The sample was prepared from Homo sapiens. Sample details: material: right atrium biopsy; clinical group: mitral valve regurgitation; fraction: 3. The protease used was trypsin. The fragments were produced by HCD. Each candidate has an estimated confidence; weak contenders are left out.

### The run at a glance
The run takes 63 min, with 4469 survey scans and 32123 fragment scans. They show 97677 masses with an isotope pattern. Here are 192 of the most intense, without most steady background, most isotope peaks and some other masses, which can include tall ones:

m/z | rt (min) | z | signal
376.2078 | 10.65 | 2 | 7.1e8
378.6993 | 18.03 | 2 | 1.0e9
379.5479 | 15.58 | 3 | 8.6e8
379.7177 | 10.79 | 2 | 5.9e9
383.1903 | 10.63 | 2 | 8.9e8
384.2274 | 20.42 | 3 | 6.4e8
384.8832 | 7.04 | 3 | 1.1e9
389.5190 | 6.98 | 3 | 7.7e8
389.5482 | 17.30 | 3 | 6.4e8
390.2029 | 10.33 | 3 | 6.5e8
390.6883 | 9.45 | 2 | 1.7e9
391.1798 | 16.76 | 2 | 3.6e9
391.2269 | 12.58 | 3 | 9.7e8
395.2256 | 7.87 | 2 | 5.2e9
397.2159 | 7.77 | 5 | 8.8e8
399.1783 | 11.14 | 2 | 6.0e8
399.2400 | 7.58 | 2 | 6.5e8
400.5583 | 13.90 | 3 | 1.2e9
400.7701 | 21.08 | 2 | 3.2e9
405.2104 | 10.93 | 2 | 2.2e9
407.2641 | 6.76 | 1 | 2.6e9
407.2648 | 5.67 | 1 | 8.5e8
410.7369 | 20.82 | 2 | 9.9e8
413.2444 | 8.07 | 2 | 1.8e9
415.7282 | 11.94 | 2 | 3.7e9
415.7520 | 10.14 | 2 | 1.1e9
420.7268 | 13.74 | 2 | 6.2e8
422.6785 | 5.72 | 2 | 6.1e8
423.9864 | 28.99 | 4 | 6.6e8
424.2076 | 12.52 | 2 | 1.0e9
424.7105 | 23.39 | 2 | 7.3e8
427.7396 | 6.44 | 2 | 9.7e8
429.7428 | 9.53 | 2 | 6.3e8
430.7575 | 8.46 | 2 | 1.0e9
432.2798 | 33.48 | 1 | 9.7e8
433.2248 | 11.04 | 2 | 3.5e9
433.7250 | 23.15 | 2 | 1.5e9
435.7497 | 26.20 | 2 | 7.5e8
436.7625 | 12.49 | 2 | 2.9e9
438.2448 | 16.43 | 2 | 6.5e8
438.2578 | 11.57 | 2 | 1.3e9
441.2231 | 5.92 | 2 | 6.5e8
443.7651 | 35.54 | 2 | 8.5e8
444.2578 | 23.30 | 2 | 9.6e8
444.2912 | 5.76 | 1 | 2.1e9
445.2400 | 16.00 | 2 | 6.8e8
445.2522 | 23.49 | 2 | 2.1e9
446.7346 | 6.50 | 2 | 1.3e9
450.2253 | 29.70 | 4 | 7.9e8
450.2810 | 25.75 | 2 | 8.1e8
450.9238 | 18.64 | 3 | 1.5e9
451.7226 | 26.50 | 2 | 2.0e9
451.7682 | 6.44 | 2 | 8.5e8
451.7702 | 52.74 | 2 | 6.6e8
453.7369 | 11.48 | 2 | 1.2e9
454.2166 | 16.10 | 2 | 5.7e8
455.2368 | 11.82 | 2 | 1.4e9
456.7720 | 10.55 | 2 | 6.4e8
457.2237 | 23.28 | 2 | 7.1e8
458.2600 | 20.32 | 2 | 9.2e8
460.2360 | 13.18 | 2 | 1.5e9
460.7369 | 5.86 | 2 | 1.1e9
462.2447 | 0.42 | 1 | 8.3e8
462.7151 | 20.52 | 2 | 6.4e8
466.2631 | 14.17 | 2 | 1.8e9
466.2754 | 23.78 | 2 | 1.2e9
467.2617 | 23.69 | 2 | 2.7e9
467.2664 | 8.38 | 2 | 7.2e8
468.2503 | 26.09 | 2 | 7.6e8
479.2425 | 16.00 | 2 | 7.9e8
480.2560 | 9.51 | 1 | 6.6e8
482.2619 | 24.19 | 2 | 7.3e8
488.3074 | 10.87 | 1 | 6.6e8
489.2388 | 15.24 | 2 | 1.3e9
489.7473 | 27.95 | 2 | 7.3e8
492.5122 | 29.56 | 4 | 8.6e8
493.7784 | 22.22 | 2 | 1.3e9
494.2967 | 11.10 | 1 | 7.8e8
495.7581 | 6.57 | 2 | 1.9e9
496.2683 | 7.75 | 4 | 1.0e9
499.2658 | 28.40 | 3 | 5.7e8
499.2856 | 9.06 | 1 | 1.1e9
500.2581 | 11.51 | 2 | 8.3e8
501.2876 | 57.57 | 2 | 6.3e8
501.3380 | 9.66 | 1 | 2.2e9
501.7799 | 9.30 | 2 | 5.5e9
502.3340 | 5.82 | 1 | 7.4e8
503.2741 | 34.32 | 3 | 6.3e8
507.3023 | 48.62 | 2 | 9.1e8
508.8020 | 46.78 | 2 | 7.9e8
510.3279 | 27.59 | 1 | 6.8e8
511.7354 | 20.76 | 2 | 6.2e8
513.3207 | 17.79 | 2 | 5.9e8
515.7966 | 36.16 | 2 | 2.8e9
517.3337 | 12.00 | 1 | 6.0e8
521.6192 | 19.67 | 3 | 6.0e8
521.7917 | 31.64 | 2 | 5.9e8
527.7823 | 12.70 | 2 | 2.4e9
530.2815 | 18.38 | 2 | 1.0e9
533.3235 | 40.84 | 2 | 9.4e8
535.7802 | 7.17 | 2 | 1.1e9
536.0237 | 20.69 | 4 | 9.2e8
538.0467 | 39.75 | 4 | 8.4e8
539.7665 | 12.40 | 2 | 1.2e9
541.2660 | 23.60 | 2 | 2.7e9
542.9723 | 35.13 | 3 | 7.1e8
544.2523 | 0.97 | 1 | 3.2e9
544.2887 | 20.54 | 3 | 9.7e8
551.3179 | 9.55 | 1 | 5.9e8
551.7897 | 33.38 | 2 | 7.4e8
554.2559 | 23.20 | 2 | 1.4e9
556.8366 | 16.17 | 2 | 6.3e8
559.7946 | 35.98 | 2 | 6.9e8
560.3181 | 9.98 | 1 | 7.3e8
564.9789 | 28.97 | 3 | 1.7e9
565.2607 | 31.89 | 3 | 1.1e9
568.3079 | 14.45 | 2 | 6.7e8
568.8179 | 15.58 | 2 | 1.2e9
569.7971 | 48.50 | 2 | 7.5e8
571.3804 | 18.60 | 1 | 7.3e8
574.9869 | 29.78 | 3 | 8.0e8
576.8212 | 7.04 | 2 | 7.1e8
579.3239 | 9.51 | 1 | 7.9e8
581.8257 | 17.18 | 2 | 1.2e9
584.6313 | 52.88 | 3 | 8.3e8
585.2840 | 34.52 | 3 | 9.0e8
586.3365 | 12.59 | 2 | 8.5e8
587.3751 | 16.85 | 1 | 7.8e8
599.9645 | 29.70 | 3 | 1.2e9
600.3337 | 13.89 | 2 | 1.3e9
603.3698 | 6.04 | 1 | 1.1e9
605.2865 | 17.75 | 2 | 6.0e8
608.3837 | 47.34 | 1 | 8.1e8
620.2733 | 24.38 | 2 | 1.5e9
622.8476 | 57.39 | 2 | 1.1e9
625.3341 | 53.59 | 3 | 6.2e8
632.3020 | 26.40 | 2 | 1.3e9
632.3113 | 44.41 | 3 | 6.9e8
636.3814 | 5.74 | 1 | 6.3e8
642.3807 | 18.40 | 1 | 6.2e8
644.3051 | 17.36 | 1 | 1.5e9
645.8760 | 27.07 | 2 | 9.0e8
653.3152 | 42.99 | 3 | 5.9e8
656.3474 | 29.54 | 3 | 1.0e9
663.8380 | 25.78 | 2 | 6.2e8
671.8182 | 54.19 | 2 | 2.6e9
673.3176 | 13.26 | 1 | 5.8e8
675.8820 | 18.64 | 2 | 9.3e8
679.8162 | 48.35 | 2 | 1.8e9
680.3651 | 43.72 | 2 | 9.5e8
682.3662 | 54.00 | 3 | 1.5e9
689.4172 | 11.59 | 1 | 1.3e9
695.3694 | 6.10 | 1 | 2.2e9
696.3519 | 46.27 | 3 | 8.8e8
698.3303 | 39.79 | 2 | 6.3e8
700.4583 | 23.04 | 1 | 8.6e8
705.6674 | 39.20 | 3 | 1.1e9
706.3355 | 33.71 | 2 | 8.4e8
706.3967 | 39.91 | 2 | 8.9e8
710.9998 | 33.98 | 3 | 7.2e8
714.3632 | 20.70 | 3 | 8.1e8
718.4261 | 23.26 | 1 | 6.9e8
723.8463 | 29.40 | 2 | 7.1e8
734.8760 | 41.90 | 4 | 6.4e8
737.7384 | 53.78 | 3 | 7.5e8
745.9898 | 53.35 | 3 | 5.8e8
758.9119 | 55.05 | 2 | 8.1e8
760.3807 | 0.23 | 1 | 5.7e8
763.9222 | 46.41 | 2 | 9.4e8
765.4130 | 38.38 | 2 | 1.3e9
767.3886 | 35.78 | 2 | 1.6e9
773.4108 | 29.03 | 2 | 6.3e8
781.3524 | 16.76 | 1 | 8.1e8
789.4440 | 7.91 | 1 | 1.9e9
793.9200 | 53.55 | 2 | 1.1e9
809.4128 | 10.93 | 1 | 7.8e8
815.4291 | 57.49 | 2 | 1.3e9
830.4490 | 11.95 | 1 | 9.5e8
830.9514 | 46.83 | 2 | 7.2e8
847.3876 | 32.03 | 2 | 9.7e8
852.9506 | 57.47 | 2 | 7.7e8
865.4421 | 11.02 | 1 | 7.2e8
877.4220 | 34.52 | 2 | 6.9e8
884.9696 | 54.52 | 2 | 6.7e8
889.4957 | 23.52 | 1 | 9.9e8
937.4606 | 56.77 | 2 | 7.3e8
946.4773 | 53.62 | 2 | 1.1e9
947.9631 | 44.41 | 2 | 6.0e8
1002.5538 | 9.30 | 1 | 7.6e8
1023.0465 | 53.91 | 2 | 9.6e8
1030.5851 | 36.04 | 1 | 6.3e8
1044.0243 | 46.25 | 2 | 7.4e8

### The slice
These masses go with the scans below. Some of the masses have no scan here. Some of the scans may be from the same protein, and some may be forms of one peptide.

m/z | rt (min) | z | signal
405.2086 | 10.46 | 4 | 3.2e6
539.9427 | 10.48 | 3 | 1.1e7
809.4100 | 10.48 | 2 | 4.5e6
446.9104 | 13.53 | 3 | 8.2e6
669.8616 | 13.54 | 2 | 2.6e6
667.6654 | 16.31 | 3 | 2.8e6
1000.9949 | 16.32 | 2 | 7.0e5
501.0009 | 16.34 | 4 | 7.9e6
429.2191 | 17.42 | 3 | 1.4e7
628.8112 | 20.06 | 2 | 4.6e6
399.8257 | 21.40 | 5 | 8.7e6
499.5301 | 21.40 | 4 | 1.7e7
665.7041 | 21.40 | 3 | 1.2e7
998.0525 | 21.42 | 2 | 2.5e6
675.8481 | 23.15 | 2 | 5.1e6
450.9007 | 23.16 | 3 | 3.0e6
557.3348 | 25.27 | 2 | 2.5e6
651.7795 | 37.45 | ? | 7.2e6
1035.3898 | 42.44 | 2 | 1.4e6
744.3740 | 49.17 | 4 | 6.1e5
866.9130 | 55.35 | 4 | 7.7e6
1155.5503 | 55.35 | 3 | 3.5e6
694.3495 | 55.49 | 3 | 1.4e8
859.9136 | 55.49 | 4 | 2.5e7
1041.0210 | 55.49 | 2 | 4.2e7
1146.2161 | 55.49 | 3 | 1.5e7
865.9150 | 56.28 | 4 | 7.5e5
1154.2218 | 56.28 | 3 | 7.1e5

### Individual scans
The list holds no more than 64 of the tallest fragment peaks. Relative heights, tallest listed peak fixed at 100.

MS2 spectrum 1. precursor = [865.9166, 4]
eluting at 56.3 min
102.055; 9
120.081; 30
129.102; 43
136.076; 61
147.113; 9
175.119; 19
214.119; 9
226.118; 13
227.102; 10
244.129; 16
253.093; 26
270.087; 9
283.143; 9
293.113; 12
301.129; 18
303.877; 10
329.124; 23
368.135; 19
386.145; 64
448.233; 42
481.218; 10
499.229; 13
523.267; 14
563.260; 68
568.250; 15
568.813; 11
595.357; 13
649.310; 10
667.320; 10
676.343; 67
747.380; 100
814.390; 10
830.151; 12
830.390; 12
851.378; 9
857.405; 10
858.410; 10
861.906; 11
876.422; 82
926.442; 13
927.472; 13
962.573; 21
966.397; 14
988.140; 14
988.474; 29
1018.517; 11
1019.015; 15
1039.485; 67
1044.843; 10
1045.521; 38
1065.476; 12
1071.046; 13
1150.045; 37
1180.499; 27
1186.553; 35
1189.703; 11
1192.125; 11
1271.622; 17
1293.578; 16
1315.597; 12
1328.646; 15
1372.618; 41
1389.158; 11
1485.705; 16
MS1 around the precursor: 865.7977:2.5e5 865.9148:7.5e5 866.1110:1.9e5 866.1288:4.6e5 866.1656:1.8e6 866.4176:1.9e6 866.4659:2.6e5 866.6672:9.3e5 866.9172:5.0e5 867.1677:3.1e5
Likeliest peptide: (+27.99)-NWGLSVYADKPETTKEQLGEFYEALDC(+57.02)LR (moderate, 80%)
Protein: Alpha-1-acid glycoprotein 1 (ORM1, P02763), if the peptide is right
Explained peaks: immonium E 102.055, immonium F 120.081, immonium Y 136.076, y1 175.119, int(PE) 227.102, int(DK) 244.129, int(YE) 293.113, a2 301.129, b2 329.124, b3-18 368.135, b3 386.145, y3 448.233, b4-18 481.218, b4 499.229, y4 563.260, b5-18 568.250, b6-18 667.320, y5 676.343, y6 747.380, y7-18 858.410, y7 876.422, y25^3+ 988.140, b17^2+ 988.474, y8 1039.485, y27^3+ 1044.843, y19^2+ 1150.045, y9 1186.553, y10 1315.597, y11 1372.618, y12 1485.705

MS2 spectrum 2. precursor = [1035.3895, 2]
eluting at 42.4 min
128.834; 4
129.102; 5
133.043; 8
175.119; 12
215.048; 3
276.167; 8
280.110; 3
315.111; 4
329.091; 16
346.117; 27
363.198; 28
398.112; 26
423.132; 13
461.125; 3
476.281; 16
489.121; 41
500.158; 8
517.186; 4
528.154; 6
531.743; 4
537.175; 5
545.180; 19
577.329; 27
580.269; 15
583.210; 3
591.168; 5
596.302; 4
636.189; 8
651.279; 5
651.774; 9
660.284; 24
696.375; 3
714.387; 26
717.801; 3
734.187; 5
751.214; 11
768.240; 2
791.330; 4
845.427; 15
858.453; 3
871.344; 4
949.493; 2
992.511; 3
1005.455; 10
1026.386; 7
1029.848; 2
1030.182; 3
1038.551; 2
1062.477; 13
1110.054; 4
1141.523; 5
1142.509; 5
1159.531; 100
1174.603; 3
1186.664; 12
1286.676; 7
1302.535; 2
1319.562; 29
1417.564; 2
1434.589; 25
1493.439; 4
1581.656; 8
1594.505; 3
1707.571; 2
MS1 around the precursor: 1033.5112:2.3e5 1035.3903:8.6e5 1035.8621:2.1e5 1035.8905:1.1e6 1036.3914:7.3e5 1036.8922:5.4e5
Likeliest peptide: C(+39.99)ANC(+57.02)FDC(+57.02)PGC(+57.02)MHTLSTR (moderate, 75%)
Protein: Dynactin subunit 4 (DCTN4, Q9UJW0), if the peptide is right
Explained peaks: immonium C(cam) 133.043, y1 175.119, b2 215.048, y2 276.167, int(C(+57.02)PG) 315.111, b3 329.091, int(ANC(+57.02)) 346.117, y3 363.198, int(C(+57.02)FD) 423.132, a4 461.125, y4 476.281, b4 489.121, y9^2+ 531.743, int(NC(+57.02)FD) 537.175, y5 577.329, y10^2+ 580.269, int(PGC(+57.02)MH) 583.210, b5 636.189, y11-18^2+ 651.279, y11-17^2+ 651.774, y11^2+ 660.284, y6-18 696.375, y6 714.387, y12^2+ 717.801, b6-17 734.187, b6 751.214, y13^2+ 791.330, y7 845.427, y14^2+ 871.344, y8 1005.455, precursor-18^2+ 1026.386, y9 1062.477, y10-18 1141.523, y10-17 1142.509, y10 1159.531, y11-17 1302.535, y11 1319.562, y12-17 1417.564, y12 1434.589, b12 1493.439, y13 1581.656, b13 1594.505, b14 1707.571

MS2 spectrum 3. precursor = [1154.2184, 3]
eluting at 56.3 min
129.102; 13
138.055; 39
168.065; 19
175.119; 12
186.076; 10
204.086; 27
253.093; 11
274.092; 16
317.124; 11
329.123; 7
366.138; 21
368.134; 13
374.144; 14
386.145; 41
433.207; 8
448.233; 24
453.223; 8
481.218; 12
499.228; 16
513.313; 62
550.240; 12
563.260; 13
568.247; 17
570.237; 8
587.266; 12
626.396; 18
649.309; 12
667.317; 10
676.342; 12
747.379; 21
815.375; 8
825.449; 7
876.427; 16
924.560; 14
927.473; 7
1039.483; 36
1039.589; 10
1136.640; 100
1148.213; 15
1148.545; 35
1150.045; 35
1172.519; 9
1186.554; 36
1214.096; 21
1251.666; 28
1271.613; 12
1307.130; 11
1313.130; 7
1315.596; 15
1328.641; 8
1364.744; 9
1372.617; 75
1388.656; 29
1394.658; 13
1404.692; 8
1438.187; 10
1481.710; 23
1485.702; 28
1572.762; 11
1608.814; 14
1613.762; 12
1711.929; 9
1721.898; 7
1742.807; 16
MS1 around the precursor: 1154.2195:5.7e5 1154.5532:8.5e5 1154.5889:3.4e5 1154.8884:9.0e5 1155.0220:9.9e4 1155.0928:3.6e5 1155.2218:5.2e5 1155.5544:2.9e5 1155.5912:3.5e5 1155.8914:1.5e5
Likeliest peptide: (+27.99)-NWGLSVYADKPETTKEQLGEFYEALDC(+57.02)LR (moderate, 80%)
Protein: Alpha-1-acid glycoprotein 1 (ORM1, P02763), if the peptide is right
Explained peaks: y1 175.119, b2 329.123, b3-18 368.134, b3 386.145, y3 448.233, b4-18 481.218, b4 499.228, y4 563.260, b5-18 568.247, b6-18 667.317, y5 676.342, y6 747.379, y7 876.427, y8 1039.483, precursor-18^3+ 1148.213, precursor-17^3+ 1148.545, y19^2+ 1150.045, y9 1186.554, y20^2+ 1214.096, y21^2+ 1271.613, y22^2+ 1307.130, y10 1315.596, y11 1372.617, b12 1388.656, y24^2+ 1438.187, y25^2+ 1481.710, y12 1485.702, y13 1613.762, y14 1742.807

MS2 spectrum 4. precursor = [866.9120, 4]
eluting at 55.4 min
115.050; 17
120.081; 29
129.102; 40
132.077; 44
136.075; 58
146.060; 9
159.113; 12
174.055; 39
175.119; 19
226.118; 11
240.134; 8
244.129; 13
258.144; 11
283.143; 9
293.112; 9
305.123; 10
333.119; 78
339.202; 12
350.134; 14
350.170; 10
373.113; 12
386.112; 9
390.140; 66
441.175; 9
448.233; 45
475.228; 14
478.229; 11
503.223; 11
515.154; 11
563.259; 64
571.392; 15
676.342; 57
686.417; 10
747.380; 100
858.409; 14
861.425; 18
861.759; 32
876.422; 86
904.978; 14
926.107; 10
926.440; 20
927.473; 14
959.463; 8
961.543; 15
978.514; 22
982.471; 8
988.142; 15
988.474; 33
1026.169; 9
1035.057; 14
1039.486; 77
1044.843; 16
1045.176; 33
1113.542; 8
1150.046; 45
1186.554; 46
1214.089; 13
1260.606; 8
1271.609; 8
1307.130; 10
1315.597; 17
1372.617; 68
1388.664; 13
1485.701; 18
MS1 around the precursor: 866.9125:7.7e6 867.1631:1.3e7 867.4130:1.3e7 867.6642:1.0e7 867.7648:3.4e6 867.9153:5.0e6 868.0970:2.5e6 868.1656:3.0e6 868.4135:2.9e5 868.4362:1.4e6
Likeliest peptide: NW(+31.99)GLSVYADKPETTKEQLGEFYEALDC(+57.02)LR (high, 90%)
Protein: Alpha-1-acid glycoprotein 1 (ORM1, P02763)
Explained peaks: immonium F 120.081, immonium Y 136.075, y1 175.119, int(KE-18) 240.134, int(DK) 244.129, int(KE) 258.144, int(YE) 293.112, a2 305.123, b2 333.119, int(YAD) 350.134, int(SVY) 350.170, b3-17 373.113, b3 390.140, y3 448.233, a4 475.228, int(YADK) 478.229, b4 503.223, y4 563.259, y5 676.342, y6 747.380, y7-18 858.409, y7 876.422, y23^3+ 926.107, b16^2+ 926.440, y25^3+ 988.142, y25^3+ isotope 988.474, y8 1039.486, y27^3+ 1044.843, y27^3+ isotope 1045.176, y19^2+ 1150.046, y9 1186.554, y20^2+ 1214.089, y21^2+ 1271.609, y22^2+ 1307.130, y10 1315.597, y11 1372.617, y23^2+ 1388.664, y12 1485.701

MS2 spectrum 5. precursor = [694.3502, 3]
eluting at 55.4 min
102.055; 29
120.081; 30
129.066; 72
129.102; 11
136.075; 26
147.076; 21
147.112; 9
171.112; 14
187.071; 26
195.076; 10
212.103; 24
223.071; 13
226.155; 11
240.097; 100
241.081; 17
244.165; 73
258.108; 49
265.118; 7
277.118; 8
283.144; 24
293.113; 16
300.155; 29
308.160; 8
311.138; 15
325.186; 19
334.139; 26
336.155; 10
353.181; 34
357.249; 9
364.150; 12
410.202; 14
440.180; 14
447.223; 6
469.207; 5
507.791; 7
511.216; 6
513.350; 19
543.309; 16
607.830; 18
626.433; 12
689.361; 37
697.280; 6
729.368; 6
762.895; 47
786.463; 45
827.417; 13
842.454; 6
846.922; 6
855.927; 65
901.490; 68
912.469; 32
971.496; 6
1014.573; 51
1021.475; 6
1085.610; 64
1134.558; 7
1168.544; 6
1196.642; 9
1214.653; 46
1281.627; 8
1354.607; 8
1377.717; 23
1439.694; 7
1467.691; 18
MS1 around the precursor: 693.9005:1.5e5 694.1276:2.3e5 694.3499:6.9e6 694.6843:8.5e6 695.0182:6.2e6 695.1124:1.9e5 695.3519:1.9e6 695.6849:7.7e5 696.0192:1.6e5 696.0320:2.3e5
Likeliest peptide: EQLGEFYEALDC(+57.02)LRIPK (very high, 99%)
Protein: Alpha-1-acid glycoprotein 1 (ORM1, P02763)
Explained peaks: a1 102.055, immonium F 120.081, y1-18 129.102, immonium Y 136.075, y1 147.112, int(LG) 171.112, int(GE) 187.071, y2-18 226.155, b2-18 240.097, b2-17 241.081, y2 244.165, b2 258.108, int(YE-28) 265.118, int(EF) 277.118, int(FY-28) 283.144, int(YE) 293.113, int(LGE) 300.155, int(FY) 311.138, int(GEF) 334.139, b3-18 353.181, y3 357.249, int(YEA) 364.150, b4-18 410.202, int(EFY) 440.180, int(LGEF) 447.223, y8^2+ 507.791, int(FYEA) 511.216, y4 513.350, y9^2+ 543.309, y10^2+ 607.830, y5 626.433, y11^2+ 689.361, y12^2+ 762.895, y6 786.463, y13^2+ 827.417, y14-18^2+ 846.922, y14^2+ 855.927, y7 901.490, y15^2+ 912.469, y8 1014.573, y9 1085.610, y10-18 1196.642, y10 1214.653, y11 1377.717

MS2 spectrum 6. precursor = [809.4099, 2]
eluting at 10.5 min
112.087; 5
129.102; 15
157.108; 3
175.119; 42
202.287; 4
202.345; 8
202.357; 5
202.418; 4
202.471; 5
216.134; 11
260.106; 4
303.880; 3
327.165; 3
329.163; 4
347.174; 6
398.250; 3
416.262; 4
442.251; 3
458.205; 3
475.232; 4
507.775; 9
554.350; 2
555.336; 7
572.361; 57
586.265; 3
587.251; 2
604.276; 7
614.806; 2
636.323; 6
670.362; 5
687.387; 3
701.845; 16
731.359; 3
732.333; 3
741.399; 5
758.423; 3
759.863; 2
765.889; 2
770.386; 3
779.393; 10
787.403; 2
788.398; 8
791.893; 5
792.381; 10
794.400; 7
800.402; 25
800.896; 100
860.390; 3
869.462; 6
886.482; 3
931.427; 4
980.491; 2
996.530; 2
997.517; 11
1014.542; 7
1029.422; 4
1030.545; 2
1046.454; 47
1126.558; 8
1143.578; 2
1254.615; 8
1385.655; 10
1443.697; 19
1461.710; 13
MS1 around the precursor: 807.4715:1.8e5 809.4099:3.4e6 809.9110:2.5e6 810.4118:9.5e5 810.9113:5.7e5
Likeliest peptide: SKMQEQQADLQRR (very high, 99%)
Protein: Dynactin subunit 1 (DCTN1, Q14203)
Explained peaks: immonium R-17 112.087, y1-18 157.108, y1 175.119, b2 216.134, int(MQ) 260.106, b3-18 329.163, b3 347.174, int(LQR) 398.250, y3-17 442.251, b4-17 458.205, b4 475.232, y8^2+ 507.775, y4-18 554.350, y4-17 555.336, y4 572.361, b5-18 586.265, b5-17 587.251, b5 604.276, y10^2+ 636.323, y5-17 670.362, y5 687.387, y11^2+ 701.845, b6 732.333, y6-17 741.399, y6 758.423, y12^2+ 765.889, precursor-18^2+ 800.402, precursor-17^2+ 800.896, b7 860.390, y7-17 869.462, y7 886.482, b8 931.427, y8-18 996.530, y8-17 997.517, y8 1014.542, b9-17 1029.422, b9 1046.454, y9-17 1126.558, y9 1143.578, y10-17 1254.615, y11-17 1385.655, b12 1443.697

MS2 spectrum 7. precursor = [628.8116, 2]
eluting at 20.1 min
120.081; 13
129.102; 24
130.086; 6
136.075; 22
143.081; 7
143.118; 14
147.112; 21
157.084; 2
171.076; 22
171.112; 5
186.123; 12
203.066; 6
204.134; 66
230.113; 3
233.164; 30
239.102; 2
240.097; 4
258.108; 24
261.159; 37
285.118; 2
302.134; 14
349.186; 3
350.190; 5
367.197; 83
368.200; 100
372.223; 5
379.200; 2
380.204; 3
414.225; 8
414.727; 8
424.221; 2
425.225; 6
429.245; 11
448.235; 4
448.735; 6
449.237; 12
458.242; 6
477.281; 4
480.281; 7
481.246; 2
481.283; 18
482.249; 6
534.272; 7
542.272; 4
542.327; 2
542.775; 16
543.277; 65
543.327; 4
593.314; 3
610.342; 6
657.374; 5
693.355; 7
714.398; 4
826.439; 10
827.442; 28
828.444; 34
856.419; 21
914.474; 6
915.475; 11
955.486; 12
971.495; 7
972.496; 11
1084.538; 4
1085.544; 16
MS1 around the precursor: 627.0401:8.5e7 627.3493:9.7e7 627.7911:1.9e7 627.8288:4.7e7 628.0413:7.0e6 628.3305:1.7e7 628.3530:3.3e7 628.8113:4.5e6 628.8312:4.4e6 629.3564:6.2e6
Likeliest peptide: SDVVYTDW(+15.99)KK (very low, 35%)
Protein: Alpha-1-acid glycoprotein 1 (ORM1, P02763), if the peptide is right
Explained peaks: y1-18 129.102, y1-17 130.086, immonium Y 136.075, y1 147.112, b2 203.066, b3 302.134, y3 477.281, y5 693.355, y6 856.419, y7 955.486

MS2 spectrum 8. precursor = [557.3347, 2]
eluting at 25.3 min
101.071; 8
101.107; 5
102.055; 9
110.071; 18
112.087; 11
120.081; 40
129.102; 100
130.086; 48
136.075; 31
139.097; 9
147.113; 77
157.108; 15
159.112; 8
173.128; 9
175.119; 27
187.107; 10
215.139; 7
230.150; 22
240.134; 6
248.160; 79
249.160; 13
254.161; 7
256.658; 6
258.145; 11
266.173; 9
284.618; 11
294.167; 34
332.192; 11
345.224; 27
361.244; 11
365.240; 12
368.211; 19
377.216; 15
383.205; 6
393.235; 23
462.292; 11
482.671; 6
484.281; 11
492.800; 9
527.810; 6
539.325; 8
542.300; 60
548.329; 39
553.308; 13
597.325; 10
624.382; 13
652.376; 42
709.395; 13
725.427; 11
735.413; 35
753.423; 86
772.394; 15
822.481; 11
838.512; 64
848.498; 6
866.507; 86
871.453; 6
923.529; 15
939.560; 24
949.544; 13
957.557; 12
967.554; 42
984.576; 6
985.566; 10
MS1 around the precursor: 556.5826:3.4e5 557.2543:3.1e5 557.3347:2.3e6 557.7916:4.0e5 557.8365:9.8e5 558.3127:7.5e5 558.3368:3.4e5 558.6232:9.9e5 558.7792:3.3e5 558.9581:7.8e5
Likeliest peptide: RPELGVTLTK (very high, 99%)
Protein: Glycogenin-1 (GYG1, P46976)
Explained peaks: immonium K 101.107, immonium E 102.055, immonium R-17 112.087, y1-18 129.102, y1-17 130.086, y1 147.113, int(TL) 215.139, y2-18 230.150, int(GVT-18) 240.134, y2 248.160, b2 254.161, int(GVT) 258.145, y3 361.244, b7-18^2+ 368.211, b7^2+ 377.216, b3 383.205, y4 462.292, b9^2+ 484.281, precursor-18^2+ 548.329, b5 553.308, int(PELGVT) 597.325, a6 624.382, b6 652.376, a7 725.427, b7-18 735.413, b7 753.423, a8 838.512, b8-18 848.498, b8 866.507, a9 939.560, b9-18 949.544, y9 957.557, b9 967.554

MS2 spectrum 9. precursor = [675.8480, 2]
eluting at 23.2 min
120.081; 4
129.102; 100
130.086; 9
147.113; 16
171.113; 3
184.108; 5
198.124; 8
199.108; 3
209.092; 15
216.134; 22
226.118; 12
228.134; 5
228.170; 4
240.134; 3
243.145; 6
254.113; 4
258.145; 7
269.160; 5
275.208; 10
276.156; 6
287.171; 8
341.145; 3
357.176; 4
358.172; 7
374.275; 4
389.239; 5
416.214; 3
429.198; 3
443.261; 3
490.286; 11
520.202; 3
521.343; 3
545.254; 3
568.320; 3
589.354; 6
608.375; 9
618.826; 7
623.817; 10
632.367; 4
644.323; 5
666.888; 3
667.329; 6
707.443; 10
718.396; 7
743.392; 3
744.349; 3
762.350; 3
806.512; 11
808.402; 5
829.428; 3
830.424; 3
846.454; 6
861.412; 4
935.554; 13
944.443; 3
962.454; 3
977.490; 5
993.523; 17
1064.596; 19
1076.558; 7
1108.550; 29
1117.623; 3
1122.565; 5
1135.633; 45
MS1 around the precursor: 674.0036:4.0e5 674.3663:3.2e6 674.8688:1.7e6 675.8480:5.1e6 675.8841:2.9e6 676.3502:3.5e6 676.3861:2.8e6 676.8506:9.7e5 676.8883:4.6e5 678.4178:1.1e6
Likeliest peptide: NKDFQEVTLEK (very high, 99%)
Protein: Cytosolic iron-sulfur assembly component 3 (CIAO3, Q9H6Q4) (or a close relative)
Explained peaks: immonium F 120.081, y1-18 129.102, y1-17 130.086, y1 147.113, b2-17 226.118, b2 243.145, y2-18 258.145, y2 276.156, b3-17 341.145, int(QEV) 357.176, b3 358.172, y3 389.239, y4 490.286, int(DFQE) 520.202, y5 589.354, y10^2+ 618.826, precursor-17^2+ 667.329, y6 718.396, y7-17 829.428, y7 846.454, b7 861.412, b8-18 944.443, b8 962.454, y8 993.523, y9 1108.550
Further peaks fit a co-eluting peptide: SKAEEVVSFVKK (2+, m/z 675.88): b2 216.134, y2 275.208, b3 287.171, y3 374.275, b4 416.214, y4 521.343, b5 545.254, y5 608.375, b6 644.323, y6 707.443, b7 743.392, y7 806.512, b8 830.424, y8 935.554, b9 977.490, y9 1064.596, b10 1076.558, y10 1135.633

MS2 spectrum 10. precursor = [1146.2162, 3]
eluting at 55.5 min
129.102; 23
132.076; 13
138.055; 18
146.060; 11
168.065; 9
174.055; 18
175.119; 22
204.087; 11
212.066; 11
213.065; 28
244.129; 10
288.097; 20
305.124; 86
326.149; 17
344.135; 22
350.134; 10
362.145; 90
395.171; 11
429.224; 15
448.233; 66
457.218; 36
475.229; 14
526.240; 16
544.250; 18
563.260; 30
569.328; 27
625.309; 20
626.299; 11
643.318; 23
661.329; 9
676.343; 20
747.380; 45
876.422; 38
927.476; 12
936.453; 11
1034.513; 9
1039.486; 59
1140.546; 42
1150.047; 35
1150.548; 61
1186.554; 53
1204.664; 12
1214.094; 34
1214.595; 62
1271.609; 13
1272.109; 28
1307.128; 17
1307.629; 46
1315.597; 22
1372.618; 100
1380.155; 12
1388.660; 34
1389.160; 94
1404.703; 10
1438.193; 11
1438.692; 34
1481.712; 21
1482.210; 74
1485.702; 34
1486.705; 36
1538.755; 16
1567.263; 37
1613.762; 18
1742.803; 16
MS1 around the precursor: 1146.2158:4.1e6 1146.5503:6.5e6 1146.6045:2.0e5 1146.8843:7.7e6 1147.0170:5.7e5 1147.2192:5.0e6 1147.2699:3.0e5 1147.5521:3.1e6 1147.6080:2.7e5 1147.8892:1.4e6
Relative to scan 4, the neutral mass is about 27.99 Da lighter. Recurring here: scan 4's y10, y11, y12, y19^2+, y20^2+, y21^2+, y22^2+ and y23^2+. Shifted by that mass: scan 4's b2 to 305.124, b3 to 362.145, b4 to 475.229.
Likeliest peptide: NW(+3.99)GLSVYADKPETTKEQLGEFYEALDC(+57.02)LR (high, 90%)
Protein: Alpha-1-acid glycoprotein 1 (ORM1, P02763)
Explained peaks: y1 175.119, int(DK) 244.129, b2-17 288.097, b2 305.124, b3-18 344.135, int(YAD) 350.134, b3 362.145, y3 448.233, b4-18 457.218, b4 475.229, b5-18 544.250, y4 563.260, b6-18 643.318, b6 661.329, y5 676.343, y6 747.380, y7 876.422, y8 1039.486, precursor-17^3+ 1140.546, y19^2+ 1150.047, y19^2+ isotope 1150.548, y9 1186.554, y20^2+ 1214.094, y20^2+ isotope 1214.595, y21^2+ 1271.609, b22-18^2+ 1272.109, y22^2+ 1307.128, y22^2+ isotope 1307.629, y10 1315.597, y11 1372.618, y23-17^2+ 1380.155, y23^2+ 1388.660, y23^2+ isotope 1389.160, y24^2+ 1438.193, y24^2+ isotope 1438.692, y25^2+ 1481.712, y12 1485.702, b26-17^2+ 1486.705, y13 1613.762, y14 1742.803

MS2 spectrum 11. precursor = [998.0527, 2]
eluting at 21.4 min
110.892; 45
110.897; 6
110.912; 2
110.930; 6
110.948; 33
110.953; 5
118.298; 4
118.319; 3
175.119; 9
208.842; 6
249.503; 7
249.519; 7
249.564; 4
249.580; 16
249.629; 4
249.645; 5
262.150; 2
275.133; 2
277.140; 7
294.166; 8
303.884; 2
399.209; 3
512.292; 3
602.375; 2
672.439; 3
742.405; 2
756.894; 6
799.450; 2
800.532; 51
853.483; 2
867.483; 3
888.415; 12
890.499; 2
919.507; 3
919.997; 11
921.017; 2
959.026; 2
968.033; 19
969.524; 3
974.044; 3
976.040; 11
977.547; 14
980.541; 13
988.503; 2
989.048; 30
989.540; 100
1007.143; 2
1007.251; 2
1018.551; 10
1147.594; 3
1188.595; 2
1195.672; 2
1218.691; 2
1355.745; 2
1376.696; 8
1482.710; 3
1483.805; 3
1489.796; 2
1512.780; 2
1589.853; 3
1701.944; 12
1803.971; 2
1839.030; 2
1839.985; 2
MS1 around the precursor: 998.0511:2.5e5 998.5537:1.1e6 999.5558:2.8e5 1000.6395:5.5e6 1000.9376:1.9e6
Likeliest peptide: HRLVLTQEQLHQLHSR (very high, 99%)
Protein: Dynactin subunit 1 (DCTN1, Q14203)
Explained peaks: y1 175.119, y2 262.150, b2-17 277.140, b2 294.166, y3 399.209, y4 512.292, b5-17 602.375, b12^2+ 742.405, b14^2+ 867.483, y7 890.499, y15-17^2+ 921.017, b8 977.547, precursor-18^2+ 989.048, precursor-17^2+ 989.540, y8 1018.551, y9 1147.594, b10 1218.691, b11 1355.745, y11 1376.696, b12 1483.805, y12 1489.796, y14 1701.944, b15-17 1803.971

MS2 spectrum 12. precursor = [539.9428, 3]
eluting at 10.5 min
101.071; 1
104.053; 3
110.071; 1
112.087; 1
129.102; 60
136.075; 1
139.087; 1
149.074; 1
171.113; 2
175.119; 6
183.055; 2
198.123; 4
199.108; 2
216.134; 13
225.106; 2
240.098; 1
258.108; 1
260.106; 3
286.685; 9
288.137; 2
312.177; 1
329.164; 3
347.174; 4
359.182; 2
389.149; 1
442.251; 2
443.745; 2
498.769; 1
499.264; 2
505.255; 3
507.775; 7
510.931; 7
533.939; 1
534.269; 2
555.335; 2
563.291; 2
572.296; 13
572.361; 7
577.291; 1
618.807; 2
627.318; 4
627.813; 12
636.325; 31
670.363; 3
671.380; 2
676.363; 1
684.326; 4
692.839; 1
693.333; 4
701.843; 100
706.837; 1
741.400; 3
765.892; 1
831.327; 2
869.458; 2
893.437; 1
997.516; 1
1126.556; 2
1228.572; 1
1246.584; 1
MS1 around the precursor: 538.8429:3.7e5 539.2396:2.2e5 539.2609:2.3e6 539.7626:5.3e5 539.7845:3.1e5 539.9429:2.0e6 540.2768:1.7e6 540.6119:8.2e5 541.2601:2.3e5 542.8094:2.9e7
The same neutral mass as scan 6, in a different charge state and at about the same time. Shared peaks include that scan's b2, b3, y1, y4, y8^2+, y10^2+, y11^2+ and y12^2+.
Likeliest peptide: SKMQEQQADLQRR (very high, 99%)
Protein: Dynactin subunit 1 (DCTN1, Q14203)
Explained peaks: immonium Q 101.071, immonium M 104.053, immonium R-17 112.087, y1 175.119, b2-18 198.123, b2-17 199.108, b2 216.134, int(QE-18) 240.098, int(QE) 258.108, int(MQ) 260.106, y4^2+ 286.685, b3-18 329.164, b3 347.174, int(MQE) 389.149, y3-17 442.251, y7^2+ 443.745, y8-18^2+ 498.769, y8-17^2+ 499.264, y8^2+ 507.775, y12^3+ 510.931, precursor-18^3+ 533.939, precursor-17^3+ 534.269, y4-17 555.335, y9-18^2+ 563.291, y9^2+ 572.296, y4 572.361, y10-18^2+ 627.318, y10-17^2+ 627.813, y10^2+ 636.325, y5-17 670.363, y11-18^2+ 692.839, y11-17^2+ 693.333, y11^2+ 701.843, y6-17 741.400, y12^2+ 765.892, y7-17 869.458, y8-17 997.516, y9-17 1126.556

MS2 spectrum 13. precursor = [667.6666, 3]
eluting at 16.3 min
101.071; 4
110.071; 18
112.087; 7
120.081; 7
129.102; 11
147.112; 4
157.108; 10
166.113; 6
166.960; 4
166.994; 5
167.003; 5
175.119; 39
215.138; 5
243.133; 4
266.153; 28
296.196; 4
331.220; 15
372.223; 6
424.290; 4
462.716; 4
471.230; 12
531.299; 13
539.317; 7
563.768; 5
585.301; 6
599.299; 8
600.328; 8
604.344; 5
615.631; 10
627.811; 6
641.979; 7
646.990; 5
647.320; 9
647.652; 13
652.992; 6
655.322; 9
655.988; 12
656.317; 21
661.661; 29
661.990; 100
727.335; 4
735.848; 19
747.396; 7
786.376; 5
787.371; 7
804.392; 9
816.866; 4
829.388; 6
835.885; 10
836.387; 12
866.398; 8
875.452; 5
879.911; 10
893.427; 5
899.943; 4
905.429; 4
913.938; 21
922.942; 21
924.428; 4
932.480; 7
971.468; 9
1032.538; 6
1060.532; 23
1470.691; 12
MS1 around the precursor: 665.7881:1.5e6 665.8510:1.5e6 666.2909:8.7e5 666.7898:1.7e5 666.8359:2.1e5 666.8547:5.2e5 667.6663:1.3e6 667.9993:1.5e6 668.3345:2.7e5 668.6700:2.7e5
Likeliest peptide: RLVAC(+57.02)FQGQHGTDAERR (very high, 99%)
Protein: Rho GTPase-activating protein 17 (ARHGAP17, Q68EM7)
Explained peaks: immonium Q 101.071, immonium H 110.071, immonium R-17 112.087, immonium F 120.081, y1-18 157.108, y2^2+ 166.113, y1 175.119, y4^2+ 266.153, y2 331.220, y8-17^2+ 462.716, y8^2+ 471.230, y4 531.299, y10^2+ 563.768, b10^2+ 599.299, b5 600.328, y16^3+ 615.631, b11^2+ 627.811, precursor-18^3+ 661.661, precursor-17^3+ 661.990, b13-17^2+ 727.335, b13^2+ 735.848, b6 747.396, y7-18 786.376, y7-17 787.371, y7 804.392, y14^2+ 816.866, b15^2+ 835.885, b15^2+ isotope 836.387, y15^2+ 866.398, b7 875.452, b16-17^2+ 905.429, b16^2+ 913.938, y16^2+ 922.942, y8-17 924.428, b8 932.480, a9 1032.538, b9 1060.532, b13 1470.691

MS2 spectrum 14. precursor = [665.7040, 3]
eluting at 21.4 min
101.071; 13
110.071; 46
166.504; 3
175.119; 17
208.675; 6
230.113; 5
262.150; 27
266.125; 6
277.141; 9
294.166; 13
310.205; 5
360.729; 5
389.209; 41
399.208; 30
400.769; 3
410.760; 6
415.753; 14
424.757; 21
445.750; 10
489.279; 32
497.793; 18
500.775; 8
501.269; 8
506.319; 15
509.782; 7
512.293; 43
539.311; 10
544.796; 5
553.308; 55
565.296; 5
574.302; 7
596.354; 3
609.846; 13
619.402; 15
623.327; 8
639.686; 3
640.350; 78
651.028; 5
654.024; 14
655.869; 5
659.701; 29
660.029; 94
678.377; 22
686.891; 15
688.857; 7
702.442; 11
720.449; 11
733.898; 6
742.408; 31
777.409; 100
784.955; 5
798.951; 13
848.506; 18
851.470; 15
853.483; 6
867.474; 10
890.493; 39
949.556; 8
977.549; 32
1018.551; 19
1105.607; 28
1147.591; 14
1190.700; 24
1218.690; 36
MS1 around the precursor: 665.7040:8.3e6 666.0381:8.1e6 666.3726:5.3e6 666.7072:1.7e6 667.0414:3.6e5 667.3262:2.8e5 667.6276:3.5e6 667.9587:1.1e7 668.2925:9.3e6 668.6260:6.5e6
The same neutral mass as scan 11, at another charge and at about the same time. Shared peaks include that scan's b14^2+, y1, y2, y3, y4, y7, y8 and y9.
Likeliest peptide: HRLVLTQEQLHQLHSR (very high, 99%)
Protein: Dynactin subunit 1 (DCTN1, Q14203)
Explained peaks: immonium Q 101.071, immonium H 110.071, y1 175.119, int(TQ) 230.113, y2 262.150, int(HQ) 266.125, b2-17 277.141, b2 294.166, b5^2+ 310.205, b6^2+ 360.729, y6^2+ 389.209, y3 399.208, b7-18^2+ 415.753, b7^2+ 424.757, y7^2+ 445.750, b8^2+ 489.279, y8-18^2+ 500.775, y8-17^2+ 501.269, b4 506.319, y8^2+ 509.782, y4 512.293, b9-17^2+ 544.796, b9^2+ 553.308, y9-18^2+ 565.296, y9^2+ 574.302, b10^2+ 609.846, b5 619.402, y5-17 623.327, y5 640.350, precursor-18^3+ 659.701, precursor-17^3+ 660.029, b11^2+ 678.377, y11^2+ 688.857, b6-18 702.442, b6 720.449, b12-17^2+ 733.898, b12^2+ 742.408, y6 777.409, b13^2+ 798.951, b7 848.506, y14^2+ 851.470, b14^2+ 867.474, y7 890.493, a8 949.556, b8 977.549, y8 1018.551, b9 1105.607, y9 1147.591, a10 1190.700, b10 1218.690

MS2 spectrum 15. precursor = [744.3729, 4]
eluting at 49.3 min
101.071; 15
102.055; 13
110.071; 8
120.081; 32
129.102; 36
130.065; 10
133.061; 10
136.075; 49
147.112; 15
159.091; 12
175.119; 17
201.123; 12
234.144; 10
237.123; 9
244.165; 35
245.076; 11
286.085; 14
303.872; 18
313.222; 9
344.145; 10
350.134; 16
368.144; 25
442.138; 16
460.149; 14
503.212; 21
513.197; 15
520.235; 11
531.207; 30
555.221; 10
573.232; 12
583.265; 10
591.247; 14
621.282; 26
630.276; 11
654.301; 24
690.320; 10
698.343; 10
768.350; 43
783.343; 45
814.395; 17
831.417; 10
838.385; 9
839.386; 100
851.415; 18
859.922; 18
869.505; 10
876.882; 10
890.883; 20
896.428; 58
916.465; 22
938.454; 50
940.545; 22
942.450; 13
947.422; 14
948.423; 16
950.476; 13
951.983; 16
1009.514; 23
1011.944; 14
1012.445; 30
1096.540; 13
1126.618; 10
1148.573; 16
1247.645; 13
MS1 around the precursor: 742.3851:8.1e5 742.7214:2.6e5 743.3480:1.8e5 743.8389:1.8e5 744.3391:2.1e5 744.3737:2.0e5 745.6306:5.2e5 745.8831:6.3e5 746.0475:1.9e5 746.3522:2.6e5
Likeliest peptide: EDVSGAISHLSLGEIPAM(+15.99)AQPFVSSEER at M+2 (very low, 30%)
Protein: Glycogenin-1 (GYG1, P46976), if the peptide is right
Explained peaks: immonium Q 101.071, a1 102.055, immonium H 110.071, immonium F 120.081, y1 175.119, b2 245.076, b3 344.145, y4-17 503.212, y4 520.235, b7-18 654.301, b14^2+ 698.343, b9 896.428, y8 950.476, b10 1009.514, b11 1096.540

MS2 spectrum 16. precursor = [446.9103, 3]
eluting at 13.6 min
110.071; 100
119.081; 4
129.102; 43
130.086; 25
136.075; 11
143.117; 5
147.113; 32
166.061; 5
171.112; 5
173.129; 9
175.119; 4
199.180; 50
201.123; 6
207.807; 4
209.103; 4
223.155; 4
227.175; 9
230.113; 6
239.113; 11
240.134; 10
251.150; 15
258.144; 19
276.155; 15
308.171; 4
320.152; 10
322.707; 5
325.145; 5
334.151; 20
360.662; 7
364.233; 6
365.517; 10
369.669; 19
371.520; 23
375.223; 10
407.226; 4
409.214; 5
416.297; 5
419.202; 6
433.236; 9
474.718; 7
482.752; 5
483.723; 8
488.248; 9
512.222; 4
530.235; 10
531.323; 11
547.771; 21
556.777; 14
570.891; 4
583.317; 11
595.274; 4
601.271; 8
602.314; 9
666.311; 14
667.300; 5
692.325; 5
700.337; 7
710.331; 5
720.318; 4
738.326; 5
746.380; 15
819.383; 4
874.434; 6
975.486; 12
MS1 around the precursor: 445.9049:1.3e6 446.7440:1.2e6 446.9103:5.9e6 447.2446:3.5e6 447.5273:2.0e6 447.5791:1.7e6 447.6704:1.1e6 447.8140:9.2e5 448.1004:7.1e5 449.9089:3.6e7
Likeliest peptide: LLHTQYHAVEK (very high, 99%)
Protein: Cytosolic iron-sulfur assembly component 3 (CIAO3, Q9H6Q4)
Explained peaks: immonium H 110.071, y1-18 129.102, y1-17 130.086, immonium Y 136.075, int(AV-28) 143.117, y1 147.113, int(AV) 171.112, a2 199.180, int(HA) 209.103, int(LH-28) 223.155, b2 227.175, int(TQ) 230.113, int(HT) 239.113, int(LH) 251.150, y2-18 258.144, y2 276.155, int(HAV) 308.171, b3 364.233, y9^3+ 371.520, y3 375.223, y10^3+ 409.214, b8^2+ 482.752, y8^2+ 488.248, int(HTQY) 530.235, y9-18^2+ 547.771, y9^2+ 556.777, y5 583.317, y6 746.380, y7 874.434, y8 975.486

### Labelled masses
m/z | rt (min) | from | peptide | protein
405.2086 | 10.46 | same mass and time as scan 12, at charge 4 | SKMQEQQADLQRR | DCTN1
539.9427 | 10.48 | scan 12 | SKMQEQQADLQRR | DCTN1
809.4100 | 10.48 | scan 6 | SKMQEQQADLQRR | DCTN1
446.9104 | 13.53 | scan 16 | LLHTQYHAVEK | CIAO3
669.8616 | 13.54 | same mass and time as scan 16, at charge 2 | LLHTQYHAVEK | CIAO3
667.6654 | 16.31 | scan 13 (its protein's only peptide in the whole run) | RLVAC(+57.02)FQGQHGTDAERR | ARHGAP17 (rests on one peptide)
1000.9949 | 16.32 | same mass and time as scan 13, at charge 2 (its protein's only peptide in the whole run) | RLVAC(+57.02)FQGQHGTDAERR | ARHGAP17 (rests on one peptide)
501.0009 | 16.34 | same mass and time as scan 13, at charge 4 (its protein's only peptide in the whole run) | RLVAC(+57.02)FQGQHGTDAERR | ARHGAP17 (rests on one peptide)
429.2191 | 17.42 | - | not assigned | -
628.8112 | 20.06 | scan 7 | SDVVYTDW(+15.99)KK (only a guess) | ORM1, if the peptide is right
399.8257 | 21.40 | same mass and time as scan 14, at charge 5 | HRLVLTQEQLHQLHSR | DCTN1
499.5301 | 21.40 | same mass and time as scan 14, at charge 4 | HRLVLTQEQLHQLHSR | DCTN1
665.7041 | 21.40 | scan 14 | HRLVLTQEQLHQLHSR | DCTN1
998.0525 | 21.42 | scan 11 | HRLVLTQEQLHQLHSR | DCTN1
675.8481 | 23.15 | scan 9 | NKDFQEVTLEK | CIAO3 (or a close relative)
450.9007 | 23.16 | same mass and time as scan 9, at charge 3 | NKDFQEVTLEK | CIAO3 (or a close relative)
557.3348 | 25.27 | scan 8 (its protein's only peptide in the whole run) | RPELGVTLTK | GYG1 (rests on one peptide)
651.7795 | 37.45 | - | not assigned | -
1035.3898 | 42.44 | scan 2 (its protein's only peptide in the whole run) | C(+39.99)ANC(+57.02)FDC(+57.02)PGC(+57.02)MHTLSTR (uncertain) | DCTN4, if the peptide is right (rests on one peptide)
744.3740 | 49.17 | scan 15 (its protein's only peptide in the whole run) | EDVSGAISHLSLGEIPAM(+15.99)AQPFVSSEER at M+2 (only a guess) | GYG1, if the peptide is right (rests on one peptide)
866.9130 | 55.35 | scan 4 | NW(+31.99)GLSVYADKPETTKEQLGEFYEALDC(+57.02)LR | ORM1
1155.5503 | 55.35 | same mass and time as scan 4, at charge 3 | NW(+31.99)GLSVYADKPETTKEQLGEFYEALDC(+57.02)LR | ORM1
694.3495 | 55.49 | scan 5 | EQLGEFYEALDC(+57.02)LRIPK | ORM1
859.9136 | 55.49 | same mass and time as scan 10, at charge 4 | NW(+3.99)GLSVYADKPETTKEQLGEFYEALDC(+57.02)LR | ORM1
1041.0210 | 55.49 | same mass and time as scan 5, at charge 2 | EQLGEFYEALDC(+57.02)LRIPK | ORM1
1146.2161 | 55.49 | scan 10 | NW(+3.99)GLSVYADKPETTKEQLGEFYEALDC(+57.02)LR | ORM1
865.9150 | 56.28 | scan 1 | (+27.99)-NWGLSVYADKPETTKEQLGEFYEALDC(+57.02)LR (uncertain) | ORM1, if the peptide is right
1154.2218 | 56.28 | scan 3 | (+27.99)-NWGLSVYADKPETTKEQLGEFYEALDC(+57.02)LR (uncertain) | ORM1, if the peptide is right

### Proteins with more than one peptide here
- Scans 4, 5 and 10: 2 peptides of Alpha-1-acid glycoprotein 1 (ORM1, P02763). These scans cover residues 139-170 of its 201 residues. Scans 1, 3 and 7 may belong here too.
- Scans 6, 11, 12 and 14: 2 peptides of Dynactin subunit 1 (DCTN1, Q14203). These scans cover residues 263-275 and 1260-1275 of its 1278 residues.
- Scans 9 and 16: 2 peptides of Cytosolic iron-sulfur assembly component 3 (CIAO3, Q9H6Q4). These scans cover residues 346-356 and 457-467 of its 476 residues. 1 of the peptides could also come from a close relative.